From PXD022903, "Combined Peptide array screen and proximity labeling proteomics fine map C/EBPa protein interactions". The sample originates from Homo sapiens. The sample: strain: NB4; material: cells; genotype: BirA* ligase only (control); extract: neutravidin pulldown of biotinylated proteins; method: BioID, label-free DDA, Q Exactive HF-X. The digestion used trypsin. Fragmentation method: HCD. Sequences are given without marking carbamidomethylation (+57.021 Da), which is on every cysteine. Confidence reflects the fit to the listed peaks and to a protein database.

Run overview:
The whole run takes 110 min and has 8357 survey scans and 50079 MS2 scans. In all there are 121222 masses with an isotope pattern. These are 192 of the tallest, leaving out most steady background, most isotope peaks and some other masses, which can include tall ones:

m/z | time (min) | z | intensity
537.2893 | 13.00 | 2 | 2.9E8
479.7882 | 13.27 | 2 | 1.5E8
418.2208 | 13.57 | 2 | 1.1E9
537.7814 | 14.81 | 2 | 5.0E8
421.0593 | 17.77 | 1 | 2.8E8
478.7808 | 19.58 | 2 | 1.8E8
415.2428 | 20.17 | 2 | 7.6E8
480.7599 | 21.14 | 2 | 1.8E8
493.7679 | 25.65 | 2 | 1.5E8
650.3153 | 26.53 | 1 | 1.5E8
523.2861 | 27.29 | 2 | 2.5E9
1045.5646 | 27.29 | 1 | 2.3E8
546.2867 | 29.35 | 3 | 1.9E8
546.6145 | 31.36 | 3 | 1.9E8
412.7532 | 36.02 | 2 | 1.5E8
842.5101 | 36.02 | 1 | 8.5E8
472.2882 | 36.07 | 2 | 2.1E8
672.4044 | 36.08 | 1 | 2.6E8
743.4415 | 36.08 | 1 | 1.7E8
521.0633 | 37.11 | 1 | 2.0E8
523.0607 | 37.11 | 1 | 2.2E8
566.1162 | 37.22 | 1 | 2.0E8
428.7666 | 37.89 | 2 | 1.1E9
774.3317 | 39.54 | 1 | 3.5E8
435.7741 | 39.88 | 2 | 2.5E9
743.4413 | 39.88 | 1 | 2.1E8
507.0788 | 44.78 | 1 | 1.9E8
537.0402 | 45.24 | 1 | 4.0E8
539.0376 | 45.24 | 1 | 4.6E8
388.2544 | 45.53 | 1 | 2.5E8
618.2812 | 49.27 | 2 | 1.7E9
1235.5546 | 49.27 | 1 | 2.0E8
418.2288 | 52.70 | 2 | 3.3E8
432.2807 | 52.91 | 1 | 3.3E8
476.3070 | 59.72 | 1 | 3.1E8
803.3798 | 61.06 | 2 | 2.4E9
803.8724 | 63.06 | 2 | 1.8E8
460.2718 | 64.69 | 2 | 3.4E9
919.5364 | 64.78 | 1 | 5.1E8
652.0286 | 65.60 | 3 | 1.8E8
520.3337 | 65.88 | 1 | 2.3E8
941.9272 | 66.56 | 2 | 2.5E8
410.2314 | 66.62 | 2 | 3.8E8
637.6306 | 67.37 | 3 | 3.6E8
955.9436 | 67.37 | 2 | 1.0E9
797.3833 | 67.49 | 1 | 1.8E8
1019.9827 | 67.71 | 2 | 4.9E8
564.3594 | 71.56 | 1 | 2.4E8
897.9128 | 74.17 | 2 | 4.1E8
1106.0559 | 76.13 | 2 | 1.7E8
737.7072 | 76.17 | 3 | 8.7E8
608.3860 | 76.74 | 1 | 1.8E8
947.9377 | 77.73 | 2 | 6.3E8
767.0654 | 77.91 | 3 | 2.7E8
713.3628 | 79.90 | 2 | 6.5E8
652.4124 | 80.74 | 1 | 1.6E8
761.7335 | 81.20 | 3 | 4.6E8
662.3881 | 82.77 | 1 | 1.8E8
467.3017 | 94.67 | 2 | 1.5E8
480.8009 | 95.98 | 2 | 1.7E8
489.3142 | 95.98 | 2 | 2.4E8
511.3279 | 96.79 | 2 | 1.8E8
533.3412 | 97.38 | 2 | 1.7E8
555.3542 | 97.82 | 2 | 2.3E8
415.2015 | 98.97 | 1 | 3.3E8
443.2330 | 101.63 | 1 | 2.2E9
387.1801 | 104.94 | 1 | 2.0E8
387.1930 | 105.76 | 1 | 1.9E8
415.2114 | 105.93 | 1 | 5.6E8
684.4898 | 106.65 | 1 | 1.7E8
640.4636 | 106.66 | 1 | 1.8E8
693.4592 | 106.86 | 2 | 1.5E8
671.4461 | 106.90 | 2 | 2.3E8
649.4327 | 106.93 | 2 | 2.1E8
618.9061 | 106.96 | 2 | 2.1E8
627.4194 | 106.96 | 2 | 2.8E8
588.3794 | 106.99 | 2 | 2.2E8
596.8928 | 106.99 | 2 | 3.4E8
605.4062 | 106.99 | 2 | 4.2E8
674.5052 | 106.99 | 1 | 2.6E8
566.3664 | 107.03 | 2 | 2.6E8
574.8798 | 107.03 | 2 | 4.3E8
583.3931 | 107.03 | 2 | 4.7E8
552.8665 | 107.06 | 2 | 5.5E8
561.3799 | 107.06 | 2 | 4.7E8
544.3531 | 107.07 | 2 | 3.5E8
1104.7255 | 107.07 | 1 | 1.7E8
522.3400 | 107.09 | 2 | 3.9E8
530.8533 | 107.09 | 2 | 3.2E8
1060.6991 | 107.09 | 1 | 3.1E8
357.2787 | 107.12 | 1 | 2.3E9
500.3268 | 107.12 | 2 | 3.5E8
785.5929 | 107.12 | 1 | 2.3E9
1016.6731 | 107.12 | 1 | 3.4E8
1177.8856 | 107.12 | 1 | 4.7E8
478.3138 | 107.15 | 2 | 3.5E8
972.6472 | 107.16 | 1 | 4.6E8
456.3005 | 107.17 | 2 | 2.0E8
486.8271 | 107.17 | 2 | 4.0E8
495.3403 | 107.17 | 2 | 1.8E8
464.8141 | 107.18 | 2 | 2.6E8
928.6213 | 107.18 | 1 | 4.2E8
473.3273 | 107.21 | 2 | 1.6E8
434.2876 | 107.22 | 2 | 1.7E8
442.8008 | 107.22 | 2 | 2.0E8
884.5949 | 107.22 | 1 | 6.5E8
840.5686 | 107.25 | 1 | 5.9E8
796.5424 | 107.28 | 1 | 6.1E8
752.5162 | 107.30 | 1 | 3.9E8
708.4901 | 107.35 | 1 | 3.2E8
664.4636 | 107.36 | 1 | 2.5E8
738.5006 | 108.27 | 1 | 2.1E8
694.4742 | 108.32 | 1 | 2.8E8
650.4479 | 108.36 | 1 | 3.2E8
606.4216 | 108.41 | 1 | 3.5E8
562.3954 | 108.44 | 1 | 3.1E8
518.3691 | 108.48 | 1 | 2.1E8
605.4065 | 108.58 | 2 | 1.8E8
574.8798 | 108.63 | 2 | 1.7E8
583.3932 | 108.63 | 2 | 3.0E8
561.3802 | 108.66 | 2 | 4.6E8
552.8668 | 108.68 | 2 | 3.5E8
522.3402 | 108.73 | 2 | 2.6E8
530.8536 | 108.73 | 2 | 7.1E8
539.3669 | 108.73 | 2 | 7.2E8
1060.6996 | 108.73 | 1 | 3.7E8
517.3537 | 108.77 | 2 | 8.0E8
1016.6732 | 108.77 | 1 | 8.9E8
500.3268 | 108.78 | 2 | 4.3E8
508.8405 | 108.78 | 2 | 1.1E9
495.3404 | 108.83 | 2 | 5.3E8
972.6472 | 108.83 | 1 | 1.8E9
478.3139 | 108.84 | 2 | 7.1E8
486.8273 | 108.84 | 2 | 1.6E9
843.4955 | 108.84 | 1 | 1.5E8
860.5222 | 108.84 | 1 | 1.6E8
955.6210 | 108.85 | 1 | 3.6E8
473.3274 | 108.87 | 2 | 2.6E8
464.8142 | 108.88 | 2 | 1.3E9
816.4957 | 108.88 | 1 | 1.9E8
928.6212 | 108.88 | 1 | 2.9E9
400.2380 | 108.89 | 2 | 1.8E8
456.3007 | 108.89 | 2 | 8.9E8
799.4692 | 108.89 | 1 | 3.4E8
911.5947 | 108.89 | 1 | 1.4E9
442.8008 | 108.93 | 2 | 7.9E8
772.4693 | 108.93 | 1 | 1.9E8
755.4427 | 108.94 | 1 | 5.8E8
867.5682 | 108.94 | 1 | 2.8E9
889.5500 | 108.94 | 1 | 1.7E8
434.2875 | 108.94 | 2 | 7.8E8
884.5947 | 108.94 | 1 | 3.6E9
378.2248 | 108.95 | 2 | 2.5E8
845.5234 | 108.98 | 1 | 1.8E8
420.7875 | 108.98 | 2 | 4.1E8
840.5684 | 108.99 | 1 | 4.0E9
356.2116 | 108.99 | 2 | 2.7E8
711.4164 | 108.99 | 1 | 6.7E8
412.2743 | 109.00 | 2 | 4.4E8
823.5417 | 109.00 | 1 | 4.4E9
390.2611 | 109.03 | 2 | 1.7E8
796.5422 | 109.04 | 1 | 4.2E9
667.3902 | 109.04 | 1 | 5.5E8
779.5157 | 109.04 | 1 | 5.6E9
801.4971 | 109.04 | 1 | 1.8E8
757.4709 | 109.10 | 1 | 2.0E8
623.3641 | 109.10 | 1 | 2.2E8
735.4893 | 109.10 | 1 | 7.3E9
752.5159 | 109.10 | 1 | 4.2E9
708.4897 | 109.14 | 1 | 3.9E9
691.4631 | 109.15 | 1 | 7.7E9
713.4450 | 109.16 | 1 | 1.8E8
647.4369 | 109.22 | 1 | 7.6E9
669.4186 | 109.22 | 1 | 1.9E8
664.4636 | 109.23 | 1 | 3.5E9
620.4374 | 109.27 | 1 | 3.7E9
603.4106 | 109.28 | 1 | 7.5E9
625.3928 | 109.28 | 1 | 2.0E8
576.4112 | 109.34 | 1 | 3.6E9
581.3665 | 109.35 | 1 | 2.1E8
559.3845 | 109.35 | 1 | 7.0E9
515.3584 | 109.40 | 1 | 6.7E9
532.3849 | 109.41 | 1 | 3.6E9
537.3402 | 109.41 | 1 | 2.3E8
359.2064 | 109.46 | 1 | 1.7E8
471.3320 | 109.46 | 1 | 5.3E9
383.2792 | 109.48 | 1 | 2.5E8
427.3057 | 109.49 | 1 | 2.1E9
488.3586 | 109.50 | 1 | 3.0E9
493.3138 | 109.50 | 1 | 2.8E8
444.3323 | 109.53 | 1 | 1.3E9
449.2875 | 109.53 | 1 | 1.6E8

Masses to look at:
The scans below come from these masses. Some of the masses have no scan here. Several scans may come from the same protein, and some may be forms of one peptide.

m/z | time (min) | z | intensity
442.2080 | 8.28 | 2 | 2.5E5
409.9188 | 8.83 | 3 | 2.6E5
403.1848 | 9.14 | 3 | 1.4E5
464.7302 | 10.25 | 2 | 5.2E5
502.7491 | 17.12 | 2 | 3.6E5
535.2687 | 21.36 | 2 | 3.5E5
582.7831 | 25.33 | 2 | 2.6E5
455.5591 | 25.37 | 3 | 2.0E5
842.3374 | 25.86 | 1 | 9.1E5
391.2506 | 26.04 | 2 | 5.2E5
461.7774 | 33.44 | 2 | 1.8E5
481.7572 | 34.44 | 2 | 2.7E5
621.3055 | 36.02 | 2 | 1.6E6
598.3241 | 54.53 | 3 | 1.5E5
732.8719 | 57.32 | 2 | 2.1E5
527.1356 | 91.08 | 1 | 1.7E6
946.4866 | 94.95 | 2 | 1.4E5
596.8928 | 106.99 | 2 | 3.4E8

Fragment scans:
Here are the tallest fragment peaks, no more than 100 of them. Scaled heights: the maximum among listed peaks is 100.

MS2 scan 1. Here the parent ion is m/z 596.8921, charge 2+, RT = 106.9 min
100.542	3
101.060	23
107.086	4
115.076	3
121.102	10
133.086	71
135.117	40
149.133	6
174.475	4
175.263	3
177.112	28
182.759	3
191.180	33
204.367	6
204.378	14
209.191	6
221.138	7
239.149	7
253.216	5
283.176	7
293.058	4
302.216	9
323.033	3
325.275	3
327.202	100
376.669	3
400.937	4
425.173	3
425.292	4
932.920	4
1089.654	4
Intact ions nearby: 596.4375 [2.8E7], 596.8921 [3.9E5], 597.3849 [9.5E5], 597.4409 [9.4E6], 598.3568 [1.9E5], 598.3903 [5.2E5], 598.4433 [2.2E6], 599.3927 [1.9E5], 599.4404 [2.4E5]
Peptide: unassigned

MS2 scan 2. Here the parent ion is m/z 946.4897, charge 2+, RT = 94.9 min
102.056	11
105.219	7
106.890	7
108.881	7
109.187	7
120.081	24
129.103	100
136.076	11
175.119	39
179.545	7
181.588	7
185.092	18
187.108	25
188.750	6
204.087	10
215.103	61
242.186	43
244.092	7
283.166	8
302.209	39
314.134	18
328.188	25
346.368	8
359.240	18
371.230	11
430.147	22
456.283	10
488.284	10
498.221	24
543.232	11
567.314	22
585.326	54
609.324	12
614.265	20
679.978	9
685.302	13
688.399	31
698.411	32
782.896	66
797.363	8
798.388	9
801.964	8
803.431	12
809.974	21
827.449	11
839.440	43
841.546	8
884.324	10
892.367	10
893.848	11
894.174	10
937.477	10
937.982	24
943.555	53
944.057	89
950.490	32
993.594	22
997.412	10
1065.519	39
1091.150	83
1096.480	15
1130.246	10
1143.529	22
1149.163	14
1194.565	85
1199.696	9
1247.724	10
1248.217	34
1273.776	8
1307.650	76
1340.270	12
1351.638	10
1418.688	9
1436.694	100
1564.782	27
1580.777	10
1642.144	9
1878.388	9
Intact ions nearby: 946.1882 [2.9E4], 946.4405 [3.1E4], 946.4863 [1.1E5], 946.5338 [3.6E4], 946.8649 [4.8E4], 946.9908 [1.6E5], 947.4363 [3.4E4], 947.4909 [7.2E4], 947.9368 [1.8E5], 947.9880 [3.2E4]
Peptide: DVIKEIEDFDSLEALR [0.99]
What each peak is:
102.056 immonium E
120.081 immonium F
175.119 y1
187.108 a2
215.103 b2
242.186 internal IK
328.188 b3
359.240 y3
371.230 internal IKE
456.283 b4
488.284 y4
567.314 b5-H2O
585.326 b5
688.399 y6
698.411 b6
782.896 y13²⁺
803.431 y7
827.449 b7
839.440 y14²⁺
937.477 parent-H2O²⁺
937.982 parent-NH3²⁺
950.490 y8
1065.519 y9
1194.565 y10
1307.650 y11
1418.688 y12-H2O
1436.694 y12
1564.782 y13

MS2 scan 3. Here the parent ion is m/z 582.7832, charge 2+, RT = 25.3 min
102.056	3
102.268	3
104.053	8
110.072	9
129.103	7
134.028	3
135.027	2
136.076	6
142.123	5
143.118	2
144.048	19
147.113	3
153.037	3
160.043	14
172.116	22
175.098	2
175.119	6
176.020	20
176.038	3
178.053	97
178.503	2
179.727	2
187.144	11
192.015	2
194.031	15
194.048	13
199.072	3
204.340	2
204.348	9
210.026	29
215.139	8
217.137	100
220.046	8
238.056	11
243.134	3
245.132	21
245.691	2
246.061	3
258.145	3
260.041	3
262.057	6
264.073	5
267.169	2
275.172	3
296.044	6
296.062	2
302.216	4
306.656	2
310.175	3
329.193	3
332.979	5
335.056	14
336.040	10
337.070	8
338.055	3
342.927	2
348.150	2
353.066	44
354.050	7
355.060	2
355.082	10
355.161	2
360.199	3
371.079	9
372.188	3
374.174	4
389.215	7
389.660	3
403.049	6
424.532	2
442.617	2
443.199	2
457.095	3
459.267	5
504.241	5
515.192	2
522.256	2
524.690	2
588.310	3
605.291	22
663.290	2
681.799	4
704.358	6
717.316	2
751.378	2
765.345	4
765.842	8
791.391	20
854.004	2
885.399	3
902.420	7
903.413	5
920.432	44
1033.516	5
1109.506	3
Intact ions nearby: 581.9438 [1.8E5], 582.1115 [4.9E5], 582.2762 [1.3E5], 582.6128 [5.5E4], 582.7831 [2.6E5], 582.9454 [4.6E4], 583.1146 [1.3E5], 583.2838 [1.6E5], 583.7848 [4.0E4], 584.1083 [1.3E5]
Peptide: MIESVTDNQK [0.99]
What each peak is:
102.056 immonium E
104.053 immonium M
129.103 y1-H2O
147.113 y1
217.137 a2
245.132 b2
258.145 y2-NH3
275.172 y2
372.188 y3-NH3
374.174 b3
389.215 y3
443.199 b4-H2O
504.241 y4
605.291 y5
704.358 y6
791.391 y7
902.420 y8-H2O
903.413 y8-NH3
920.432 y8
1033.516 y9
Likely co-fragmented peptide: ITPAHDQNDYEVGQR (3+), giving y1 175.119, b2 215.139, y3 360.199, y4 459.267, y5 588.310, y6 751.378

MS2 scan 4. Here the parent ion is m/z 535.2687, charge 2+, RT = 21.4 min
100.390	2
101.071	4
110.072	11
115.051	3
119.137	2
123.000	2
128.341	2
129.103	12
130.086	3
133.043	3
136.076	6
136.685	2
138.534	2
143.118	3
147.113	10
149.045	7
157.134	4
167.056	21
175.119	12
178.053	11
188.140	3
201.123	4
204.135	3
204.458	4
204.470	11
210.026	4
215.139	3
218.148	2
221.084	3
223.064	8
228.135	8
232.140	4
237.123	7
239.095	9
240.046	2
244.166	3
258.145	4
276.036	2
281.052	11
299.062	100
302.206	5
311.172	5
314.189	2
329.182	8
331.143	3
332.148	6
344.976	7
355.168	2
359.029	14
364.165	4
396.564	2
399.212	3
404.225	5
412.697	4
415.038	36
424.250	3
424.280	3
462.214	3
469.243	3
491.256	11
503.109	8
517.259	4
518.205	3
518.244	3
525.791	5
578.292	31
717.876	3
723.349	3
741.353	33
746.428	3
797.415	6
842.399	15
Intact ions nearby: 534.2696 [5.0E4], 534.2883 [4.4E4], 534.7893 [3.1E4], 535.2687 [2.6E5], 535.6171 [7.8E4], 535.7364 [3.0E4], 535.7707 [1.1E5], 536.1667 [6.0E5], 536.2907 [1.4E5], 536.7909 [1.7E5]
Peptide: GGLTYSSTAGR [0.99]
What each peak is:
115.051 b2
136.076 immonium Y
175.119 y1
228.135 b3
232.140 y2
311.172 b4-H2O
329.182 b4
404.225 y4
412.697 y8-H2O²⁺
469.243 y9-H2O²⁺
491.256 y5
578.292 y6
723.349 y7-H2O
741.353 y7
842.399 y8

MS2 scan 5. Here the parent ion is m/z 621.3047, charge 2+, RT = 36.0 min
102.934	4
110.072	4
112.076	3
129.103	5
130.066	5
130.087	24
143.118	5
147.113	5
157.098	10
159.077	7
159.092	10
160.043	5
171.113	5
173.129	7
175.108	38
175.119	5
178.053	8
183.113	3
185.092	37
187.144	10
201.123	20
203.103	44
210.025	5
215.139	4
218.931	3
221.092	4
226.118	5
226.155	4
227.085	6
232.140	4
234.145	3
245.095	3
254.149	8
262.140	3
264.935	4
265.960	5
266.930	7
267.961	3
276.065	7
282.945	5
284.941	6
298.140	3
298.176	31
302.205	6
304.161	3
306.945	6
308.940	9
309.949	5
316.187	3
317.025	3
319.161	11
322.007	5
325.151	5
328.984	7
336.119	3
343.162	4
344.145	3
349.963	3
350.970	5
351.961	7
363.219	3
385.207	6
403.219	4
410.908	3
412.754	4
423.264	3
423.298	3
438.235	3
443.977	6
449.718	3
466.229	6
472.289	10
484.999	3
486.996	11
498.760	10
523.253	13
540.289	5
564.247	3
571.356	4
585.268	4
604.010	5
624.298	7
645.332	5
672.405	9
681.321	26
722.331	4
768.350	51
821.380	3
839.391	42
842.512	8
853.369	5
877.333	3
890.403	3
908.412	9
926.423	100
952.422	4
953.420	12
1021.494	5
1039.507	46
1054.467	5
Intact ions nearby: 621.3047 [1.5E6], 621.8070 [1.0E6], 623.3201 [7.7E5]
Peptide: TTLSASGTGFGDK [0.99]
What each peak is:
129.103 y1-H2O
130.087 y1-NH3
147.113 y1
159.077 internal SA
173.129 internal LS-CO
175.108 a2
183.113 internal LS-H2O
185.092 b2-H2O
187.144 internal TL-CO
201.123 internal LS
203.103 b2
215.139 internal TL
262.140 y2
298.176 b3-H2O
316.187 b3
319.161 y3
385.207 b4-H2O
403.219 b4
466.229 y4
523.253 y5
624.298 y6
681.321 y7
768.350 y8
821.380 y9-H2O
839.391 y9
908.412 y10-H2O
926.423 y10
1021.494 y11-H2O
1039.507 y11

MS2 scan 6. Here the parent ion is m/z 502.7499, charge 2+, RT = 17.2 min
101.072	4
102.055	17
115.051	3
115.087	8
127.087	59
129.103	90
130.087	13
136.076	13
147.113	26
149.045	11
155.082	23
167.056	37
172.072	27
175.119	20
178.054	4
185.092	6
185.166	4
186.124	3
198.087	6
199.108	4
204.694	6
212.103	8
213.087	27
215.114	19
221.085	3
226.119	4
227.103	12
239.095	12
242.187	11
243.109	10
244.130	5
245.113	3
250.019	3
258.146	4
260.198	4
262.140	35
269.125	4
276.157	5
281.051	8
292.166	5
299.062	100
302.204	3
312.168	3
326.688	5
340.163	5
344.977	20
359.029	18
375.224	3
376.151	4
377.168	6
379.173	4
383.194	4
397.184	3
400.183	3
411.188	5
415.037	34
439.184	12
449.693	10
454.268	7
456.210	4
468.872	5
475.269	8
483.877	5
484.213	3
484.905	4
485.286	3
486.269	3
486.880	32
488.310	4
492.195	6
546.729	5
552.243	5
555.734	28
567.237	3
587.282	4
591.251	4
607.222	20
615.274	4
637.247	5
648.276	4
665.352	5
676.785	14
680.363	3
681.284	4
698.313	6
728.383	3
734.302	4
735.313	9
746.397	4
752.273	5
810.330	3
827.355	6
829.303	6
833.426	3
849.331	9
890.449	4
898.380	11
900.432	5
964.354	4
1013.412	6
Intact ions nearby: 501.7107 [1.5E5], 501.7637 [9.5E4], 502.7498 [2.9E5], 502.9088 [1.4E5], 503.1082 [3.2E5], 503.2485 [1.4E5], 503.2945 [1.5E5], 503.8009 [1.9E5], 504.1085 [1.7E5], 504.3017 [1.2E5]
Peptide: NGSEELVEK [0.90]
What each peak is:
102.055 immonium E
129.103 y1-H2O
130.087 y1-NH3
147.113 y1
172.072 b2
258.146 y2-H2O
276.157 y2
375.224 y3
488.310 y4
728.383 y6-H2O
746.397 y6
833.426 y7
890.449 y8

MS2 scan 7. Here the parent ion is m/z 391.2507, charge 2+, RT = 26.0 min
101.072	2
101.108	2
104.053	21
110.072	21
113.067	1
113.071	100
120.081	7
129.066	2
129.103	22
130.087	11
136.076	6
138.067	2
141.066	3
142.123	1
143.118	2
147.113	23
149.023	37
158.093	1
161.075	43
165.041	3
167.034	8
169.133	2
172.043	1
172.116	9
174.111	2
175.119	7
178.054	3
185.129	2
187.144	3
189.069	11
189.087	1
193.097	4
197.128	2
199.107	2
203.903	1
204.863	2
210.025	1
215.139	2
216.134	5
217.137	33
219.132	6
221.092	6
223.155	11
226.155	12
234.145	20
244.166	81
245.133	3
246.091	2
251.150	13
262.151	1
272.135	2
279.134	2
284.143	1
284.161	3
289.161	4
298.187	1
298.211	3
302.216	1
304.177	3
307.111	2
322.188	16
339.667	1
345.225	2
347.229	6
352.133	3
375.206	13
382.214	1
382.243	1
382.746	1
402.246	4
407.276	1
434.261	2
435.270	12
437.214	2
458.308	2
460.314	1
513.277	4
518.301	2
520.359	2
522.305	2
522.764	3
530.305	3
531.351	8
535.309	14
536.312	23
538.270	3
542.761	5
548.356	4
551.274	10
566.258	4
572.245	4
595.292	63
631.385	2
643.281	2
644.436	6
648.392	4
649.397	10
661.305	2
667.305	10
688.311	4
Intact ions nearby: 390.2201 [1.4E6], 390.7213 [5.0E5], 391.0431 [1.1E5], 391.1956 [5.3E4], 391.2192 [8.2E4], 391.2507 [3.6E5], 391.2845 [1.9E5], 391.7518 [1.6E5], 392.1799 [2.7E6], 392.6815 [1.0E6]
Peptide: HLAILSK [0.99]
What each peak is:
101.108 immonium K
110.072 immonium H
129.103 y1-H2O
130.087 y1-NH3
147.113 y1
216.134 y2-H2O
223.155 a2
234.145 y2
251.150 b2
304.177 b3-H2O
322.188 b3
347.229 y3
382.243 parent-H2O²⁺
407.276 a4
435.270 b4
460.314 y4
520.359 a5
531.351 y5
548.356 b5
644.436 y6

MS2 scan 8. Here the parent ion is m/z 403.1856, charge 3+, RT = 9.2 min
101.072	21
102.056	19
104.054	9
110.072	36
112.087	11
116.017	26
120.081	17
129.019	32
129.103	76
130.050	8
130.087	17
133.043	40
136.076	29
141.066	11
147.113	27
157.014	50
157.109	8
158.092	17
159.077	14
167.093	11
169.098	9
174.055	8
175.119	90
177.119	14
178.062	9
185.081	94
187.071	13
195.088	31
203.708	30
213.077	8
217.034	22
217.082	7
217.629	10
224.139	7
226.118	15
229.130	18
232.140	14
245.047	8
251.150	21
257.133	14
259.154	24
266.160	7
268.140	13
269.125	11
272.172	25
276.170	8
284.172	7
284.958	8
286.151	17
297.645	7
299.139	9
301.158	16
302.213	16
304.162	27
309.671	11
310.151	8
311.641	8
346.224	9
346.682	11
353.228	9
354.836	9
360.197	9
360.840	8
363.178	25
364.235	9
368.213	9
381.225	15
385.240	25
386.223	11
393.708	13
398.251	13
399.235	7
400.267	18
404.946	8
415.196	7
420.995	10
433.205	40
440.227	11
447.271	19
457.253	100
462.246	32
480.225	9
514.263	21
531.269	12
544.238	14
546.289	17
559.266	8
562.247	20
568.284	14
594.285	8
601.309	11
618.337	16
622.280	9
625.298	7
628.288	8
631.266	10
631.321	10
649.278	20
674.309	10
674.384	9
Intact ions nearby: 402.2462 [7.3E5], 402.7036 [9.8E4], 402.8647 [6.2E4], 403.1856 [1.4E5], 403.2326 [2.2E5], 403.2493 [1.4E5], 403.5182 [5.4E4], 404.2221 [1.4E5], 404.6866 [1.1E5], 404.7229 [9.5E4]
Peptide: ERICSEEER [0.99]
What each peak is:
102.056 a1
112.087 immonium R-NH3
133.043 immonium C(cam)
157.109 y1-H2O
158.092 y1-NH3
175.119 y1
268.140 b2-H2O
269.125 b2-NH3
286.151 b2
304.162 y2
381.225 b3-H2O
399.235 b3
415.196 y3-H2O
433.205 y3
531.269 a4
544.238 y4-H2O
559.266 b4
562.247 y4
628.288 b5-H2O
631.266 y5-H2O
649.278 y5

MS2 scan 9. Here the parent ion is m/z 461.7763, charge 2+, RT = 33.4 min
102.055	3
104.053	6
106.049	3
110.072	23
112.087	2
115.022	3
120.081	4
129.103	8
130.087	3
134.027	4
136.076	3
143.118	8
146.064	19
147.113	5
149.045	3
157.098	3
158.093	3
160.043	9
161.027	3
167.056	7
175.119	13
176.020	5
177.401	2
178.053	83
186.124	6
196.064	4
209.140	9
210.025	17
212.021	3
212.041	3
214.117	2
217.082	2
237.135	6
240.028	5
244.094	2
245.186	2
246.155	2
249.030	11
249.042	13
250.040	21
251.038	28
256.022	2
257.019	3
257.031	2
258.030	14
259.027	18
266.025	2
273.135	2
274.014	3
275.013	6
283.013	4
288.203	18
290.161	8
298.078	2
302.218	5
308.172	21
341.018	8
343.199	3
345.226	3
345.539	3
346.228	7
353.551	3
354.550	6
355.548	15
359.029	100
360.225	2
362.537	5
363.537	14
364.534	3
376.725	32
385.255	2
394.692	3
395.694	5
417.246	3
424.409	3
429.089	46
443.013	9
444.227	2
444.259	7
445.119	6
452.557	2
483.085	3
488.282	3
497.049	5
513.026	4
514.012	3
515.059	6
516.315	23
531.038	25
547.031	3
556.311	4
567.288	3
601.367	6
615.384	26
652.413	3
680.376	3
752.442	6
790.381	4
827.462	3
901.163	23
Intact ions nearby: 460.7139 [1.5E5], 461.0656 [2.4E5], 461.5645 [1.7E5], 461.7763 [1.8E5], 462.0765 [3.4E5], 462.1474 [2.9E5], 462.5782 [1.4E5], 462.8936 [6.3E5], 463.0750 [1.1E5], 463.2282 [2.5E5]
Peptide: GLHVVEIR [0.99]
What each peak is:
102.055 immonium E
110.072 immonium H
112.087 immonium R-NH3
143.118 a2
158.093 y1-NH3
175.119 y1
288.203 y2
290.161 b3-H2O
308.172 b3
376.725 y6²⁺
417.246 y3
516.315 y4
615.384 y5
752.442 y6

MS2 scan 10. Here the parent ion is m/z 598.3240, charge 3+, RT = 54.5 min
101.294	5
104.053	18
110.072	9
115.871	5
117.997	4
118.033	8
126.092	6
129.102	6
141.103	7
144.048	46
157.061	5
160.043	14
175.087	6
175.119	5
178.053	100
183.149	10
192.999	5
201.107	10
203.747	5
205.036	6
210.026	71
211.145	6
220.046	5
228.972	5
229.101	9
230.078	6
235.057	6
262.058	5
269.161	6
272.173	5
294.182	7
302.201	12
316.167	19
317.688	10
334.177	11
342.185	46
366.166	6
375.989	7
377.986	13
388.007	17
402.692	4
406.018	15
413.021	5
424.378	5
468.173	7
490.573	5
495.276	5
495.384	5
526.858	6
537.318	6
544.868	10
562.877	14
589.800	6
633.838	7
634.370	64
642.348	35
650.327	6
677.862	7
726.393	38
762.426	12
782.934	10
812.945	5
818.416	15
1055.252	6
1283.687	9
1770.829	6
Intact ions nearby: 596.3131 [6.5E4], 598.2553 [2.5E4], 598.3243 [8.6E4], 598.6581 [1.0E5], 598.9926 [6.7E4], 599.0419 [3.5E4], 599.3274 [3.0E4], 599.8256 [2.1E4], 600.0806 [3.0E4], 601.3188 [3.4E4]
Peptide: MPLPAPSLSHQPPPAPR [0.99]
What each peak is:
104.053 immonium M
110.072 immonium H
175.119 y1
201.107 a2
229.101 b2
269.161 y5²⁺
272.173 y2
317.688 y6²⁺
342.185 b3
537.318 y5
633.838 y12-NH3²⁺
634.370 y6
642.348 y12²⁺
650.327 internal PSLSHQ
677.862 y13²⁺
726.393 y14²⁺
762.426 y7
782.934 y15²⁺
1283.687 y12

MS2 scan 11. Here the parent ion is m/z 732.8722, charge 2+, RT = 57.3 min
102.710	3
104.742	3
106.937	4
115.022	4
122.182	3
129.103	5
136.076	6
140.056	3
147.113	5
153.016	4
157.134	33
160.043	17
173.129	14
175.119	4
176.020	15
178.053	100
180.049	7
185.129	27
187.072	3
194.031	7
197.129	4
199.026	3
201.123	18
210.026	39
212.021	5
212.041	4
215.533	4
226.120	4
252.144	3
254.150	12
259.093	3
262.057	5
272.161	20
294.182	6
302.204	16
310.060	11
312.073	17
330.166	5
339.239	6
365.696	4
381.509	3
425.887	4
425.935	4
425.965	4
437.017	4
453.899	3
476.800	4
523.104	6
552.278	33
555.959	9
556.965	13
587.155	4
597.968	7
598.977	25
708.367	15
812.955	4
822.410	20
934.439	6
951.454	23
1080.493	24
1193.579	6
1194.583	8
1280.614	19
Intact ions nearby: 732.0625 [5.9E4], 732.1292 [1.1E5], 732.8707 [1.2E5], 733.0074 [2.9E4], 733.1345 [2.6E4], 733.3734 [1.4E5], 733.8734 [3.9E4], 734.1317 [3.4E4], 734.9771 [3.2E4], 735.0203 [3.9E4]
Peptide: ALSLEENGVGSNFK [0.99]
What each peak is:
129.103 y1-H2O
147.113 y1
157.134 a2
185.129 b2
254.150 b3-H2O
272.161 b3
294.182 y2
330.166 internal SLE
552.278 y5
708.367 y7
822.410 y8
951.454 y9
1080.493 y10
1193.579 y11
1194.583 y11+i
1280.614 y12

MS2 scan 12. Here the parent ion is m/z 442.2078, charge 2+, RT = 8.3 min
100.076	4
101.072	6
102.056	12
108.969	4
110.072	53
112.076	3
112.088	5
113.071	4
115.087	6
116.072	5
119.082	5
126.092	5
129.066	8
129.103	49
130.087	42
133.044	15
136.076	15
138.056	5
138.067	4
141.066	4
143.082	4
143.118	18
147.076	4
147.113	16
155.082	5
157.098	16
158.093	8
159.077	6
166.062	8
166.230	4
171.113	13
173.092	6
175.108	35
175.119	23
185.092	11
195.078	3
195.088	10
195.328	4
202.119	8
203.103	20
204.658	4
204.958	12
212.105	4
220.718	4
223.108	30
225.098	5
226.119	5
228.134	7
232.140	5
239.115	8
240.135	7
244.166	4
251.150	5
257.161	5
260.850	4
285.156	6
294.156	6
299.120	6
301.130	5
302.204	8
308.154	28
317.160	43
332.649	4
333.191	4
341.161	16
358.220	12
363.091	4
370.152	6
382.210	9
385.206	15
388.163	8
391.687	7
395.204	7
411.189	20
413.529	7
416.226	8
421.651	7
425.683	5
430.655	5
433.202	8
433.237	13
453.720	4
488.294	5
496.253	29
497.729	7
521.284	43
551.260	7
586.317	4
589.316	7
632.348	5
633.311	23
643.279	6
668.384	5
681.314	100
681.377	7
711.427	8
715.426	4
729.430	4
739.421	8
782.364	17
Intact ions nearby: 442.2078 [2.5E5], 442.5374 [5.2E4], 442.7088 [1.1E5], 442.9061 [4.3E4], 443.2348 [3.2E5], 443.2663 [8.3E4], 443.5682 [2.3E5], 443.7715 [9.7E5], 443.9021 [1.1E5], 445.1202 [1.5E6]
Peptide: SYHTYGR [0.95]
What each peak is:
110.072 immonium H
112.088 immonium R-NH3
136.076 immonium Y
158.093 y1-NH3
175.119 y1
223.108 a2
232.140 y2
308.154 y5-H2O²⁺
317.160 y5²⁺
370.152 b3-H2O
388.163 b3
395.204 y3
433.202 parent-H2O²⁺
496.253 y4
633.311 y5

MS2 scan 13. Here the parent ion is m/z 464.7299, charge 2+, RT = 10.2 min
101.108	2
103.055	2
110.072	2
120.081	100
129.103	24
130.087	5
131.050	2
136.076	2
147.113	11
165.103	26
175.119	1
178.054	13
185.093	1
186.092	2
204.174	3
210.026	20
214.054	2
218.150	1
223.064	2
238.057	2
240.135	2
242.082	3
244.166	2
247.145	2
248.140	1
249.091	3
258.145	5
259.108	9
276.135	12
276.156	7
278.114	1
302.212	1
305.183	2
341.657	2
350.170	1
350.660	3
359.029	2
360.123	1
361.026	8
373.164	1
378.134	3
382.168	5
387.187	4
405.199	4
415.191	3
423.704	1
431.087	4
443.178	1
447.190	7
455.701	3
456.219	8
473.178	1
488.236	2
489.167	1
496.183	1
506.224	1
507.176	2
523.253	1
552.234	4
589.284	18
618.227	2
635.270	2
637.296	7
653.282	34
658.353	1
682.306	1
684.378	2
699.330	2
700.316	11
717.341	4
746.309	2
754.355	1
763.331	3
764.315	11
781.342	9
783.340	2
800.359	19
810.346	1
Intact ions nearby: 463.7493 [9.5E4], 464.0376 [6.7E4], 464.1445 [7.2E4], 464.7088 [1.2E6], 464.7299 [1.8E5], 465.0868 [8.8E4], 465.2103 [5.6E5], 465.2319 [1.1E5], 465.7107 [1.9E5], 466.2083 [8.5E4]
Peptide: KYNW[Dioxidation]SAK [0.40]; or another sequence or form [0.60]
What each peak is:
101.108 a1
129.103 y1-H2O
130.087 y1-NH3
136.076 immonium Y
147.113 y1
218.150 y2
305.183 y3
456.219 parent-NH3²⁺
506.224 y4-NH3
523.253 y4
637.296 y5
783.340 y6-NH3
800.359 y6

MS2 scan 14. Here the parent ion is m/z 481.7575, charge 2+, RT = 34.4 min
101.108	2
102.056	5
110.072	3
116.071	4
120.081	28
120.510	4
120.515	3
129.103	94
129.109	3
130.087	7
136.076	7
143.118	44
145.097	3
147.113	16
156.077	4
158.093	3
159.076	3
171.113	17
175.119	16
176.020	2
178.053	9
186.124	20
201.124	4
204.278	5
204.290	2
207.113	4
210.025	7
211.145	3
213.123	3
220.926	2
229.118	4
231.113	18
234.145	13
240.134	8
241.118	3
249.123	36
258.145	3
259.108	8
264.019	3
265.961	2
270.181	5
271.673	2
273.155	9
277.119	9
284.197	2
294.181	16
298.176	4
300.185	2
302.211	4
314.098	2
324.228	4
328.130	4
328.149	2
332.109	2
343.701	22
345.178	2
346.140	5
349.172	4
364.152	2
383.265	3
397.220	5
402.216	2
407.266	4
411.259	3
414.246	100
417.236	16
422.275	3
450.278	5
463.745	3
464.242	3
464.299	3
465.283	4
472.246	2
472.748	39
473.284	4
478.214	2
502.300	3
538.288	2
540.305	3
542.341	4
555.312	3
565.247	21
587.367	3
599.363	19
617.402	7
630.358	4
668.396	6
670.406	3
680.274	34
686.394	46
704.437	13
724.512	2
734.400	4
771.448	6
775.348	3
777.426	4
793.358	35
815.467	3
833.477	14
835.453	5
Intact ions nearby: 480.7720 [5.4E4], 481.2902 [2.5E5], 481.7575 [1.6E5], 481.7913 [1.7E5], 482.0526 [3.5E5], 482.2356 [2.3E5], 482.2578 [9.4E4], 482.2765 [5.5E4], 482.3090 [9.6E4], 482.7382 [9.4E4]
Peptide: EFSGKPAAR [0.99]
What each peak is:
101.108 immonium K
102.056 a1
120.081 immonium F
158.093 y1-NH3
175.119 y1
186.124 internal GK
240.134 internal PAA
249.123 a2
259.108 b2-H2O
271.673 y5²⁺
273.155 internal SGK
277.119 b2
300.185 y6²⁺
343.701 y7²⁺
346.140 b3-H2O
364.152 b3
397.220 y4-NH3
414.246 y4
417.236 y8²⁺
472.748 parent-H2O²⁺
542.341 y5
599.363 y6
686.394 y7

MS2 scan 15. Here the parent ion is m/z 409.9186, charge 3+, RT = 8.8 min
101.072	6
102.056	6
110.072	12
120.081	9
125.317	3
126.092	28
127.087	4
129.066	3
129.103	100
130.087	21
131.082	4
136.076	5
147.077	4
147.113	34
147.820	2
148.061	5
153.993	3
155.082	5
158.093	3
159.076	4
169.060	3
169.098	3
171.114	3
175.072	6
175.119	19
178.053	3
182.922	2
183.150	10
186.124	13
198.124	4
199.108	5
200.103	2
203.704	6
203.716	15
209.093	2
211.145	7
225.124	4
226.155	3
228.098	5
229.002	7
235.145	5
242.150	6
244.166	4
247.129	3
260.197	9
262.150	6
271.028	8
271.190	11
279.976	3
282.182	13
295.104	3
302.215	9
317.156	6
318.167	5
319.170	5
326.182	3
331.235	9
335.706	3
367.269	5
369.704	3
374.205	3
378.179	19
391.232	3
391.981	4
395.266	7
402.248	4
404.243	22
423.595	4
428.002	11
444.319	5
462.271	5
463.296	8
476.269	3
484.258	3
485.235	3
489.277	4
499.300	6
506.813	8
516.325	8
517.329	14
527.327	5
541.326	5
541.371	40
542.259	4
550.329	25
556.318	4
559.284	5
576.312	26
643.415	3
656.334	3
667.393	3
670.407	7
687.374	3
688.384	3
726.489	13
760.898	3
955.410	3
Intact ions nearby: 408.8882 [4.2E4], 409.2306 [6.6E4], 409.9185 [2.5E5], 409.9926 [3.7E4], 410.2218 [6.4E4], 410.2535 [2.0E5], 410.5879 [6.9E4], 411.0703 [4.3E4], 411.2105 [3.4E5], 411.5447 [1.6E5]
Peptide: KSSAQGKPLALK [0.99]
What each peak is:
101.072 immonium Q
129.103 y1-H2O
130.087 y1-NH3
147.113 y1
198.124 b2-H2O
199.108 b2-NH3
260.197 y2
271.190 y5²⁺
282.182 internal PLA
331.235 y3
374.205 b4
395.266 internal PLAL
404.243 parent-NH3³⁺
444.319 y4
463.296 y9²⁺
476.269 b10-NH3²⁺
485.235 b5-NH3
506.813 y10²⁺
541.326 b11²⁺
541.371 y5
542.259 b6-NH3
550.329 y11²⁺
559.284 b6
687.374 b7
726.489 y7

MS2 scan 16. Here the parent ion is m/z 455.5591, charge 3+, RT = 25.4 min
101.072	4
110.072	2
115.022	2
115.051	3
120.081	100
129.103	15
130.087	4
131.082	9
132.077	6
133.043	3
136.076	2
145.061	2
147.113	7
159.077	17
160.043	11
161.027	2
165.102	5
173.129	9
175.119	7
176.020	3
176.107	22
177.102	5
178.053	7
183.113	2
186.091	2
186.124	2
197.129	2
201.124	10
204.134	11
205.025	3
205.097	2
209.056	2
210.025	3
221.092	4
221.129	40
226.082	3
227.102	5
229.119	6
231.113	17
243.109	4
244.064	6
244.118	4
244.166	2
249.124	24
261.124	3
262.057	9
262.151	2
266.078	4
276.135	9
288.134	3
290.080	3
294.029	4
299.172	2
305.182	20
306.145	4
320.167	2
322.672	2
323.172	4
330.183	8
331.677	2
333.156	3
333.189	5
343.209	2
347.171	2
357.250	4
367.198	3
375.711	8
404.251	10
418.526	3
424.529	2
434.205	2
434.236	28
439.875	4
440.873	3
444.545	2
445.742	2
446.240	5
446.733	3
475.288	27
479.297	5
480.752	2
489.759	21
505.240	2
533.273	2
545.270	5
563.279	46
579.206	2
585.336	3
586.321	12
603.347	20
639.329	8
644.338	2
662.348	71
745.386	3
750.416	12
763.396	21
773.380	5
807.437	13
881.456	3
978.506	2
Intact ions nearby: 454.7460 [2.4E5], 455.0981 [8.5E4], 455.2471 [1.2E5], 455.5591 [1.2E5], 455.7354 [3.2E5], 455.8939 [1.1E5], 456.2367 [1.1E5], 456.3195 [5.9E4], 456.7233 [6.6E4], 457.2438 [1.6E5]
Peptide: NQGSPEICGFKK [0.99]
What each peak is:
101.072 immonium Q
120.081 immonium F
129.103 y1-H2O
130.087 y1-NH3
133.043 immonium C(cam)
147.113 y1
226.082 b2-NH3
243.109 b2
320.167 y5²⁺
479.297 y4
480.752 y8-H2O²⁺
489.759 y8²⁺
533.273 y9²⁺
639.329 y5
881.456 y7
978.506 y8
Likely co-fragmented peptide: TGFQAVTGK (2+), giving b2 159.077, y2 204.134, y3 305.182, b3 306.145, y4 404.251, b4 434.205, y5 475.288, b5 505.240, y6 603.347, y7 750.416, y8 807.437

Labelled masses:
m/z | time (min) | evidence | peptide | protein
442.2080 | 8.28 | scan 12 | SYHTYGR | DOCK8
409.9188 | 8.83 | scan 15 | KSSAQGKPLALK | RANGAP1
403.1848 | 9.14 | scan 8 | ERICSEEER | CHCHD3
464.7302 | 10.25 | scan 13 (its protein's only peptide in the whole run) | KYNW[Dioxidation]SAK (only a guess) | RPL37, if the peptide is right (rests on one peptide)
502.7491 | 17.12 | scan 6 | NGSEELVEK | ILKAP
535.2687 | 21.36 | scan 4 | GGLTYSSTAGR | -
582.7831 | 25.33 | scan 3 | MIESVTDNQK | USP16
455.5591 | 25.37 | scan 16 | NQGSPEICGFKK | DOCK8
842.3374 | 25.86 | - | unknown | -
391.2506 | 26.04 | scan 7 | HLAILSK | TXNDC9
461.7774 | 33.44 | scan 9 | GLHVVEIR | MRPS5
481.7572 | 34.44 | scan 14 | EFSGKPAAR | NONO
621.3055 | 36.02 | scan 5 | TTLSASGTGFGDK | NUP153
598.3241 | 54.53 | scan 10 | MPLPAPSLSHQPPPAPR | YLPM1
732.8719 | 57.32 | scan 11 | ALSLEENGVGSNFK | DOCK8
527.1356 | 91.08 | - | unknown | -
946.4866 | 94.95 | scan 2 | DVIKEIEDFDSLEALR | RANGAP1
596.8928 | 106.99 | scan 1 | likely an ethoxylated polymer, in a series 44.026 Da apart in neutral mass | -

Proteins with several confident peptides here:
- Scans 2 and 15: 2 peptides of Ran GTPase-activating protein 1 (RANGAP1, P46060). These scans cover residues 40-55 and 172-183 of its 587 residues.
- Scans 11, 12 and 16: 3 peptides of Dedicator of cytokinesis protein 8 (DOCK8, Q8NF50). These scans cover residues 136-147, 449-462 and 879-885 of its 2099 residues.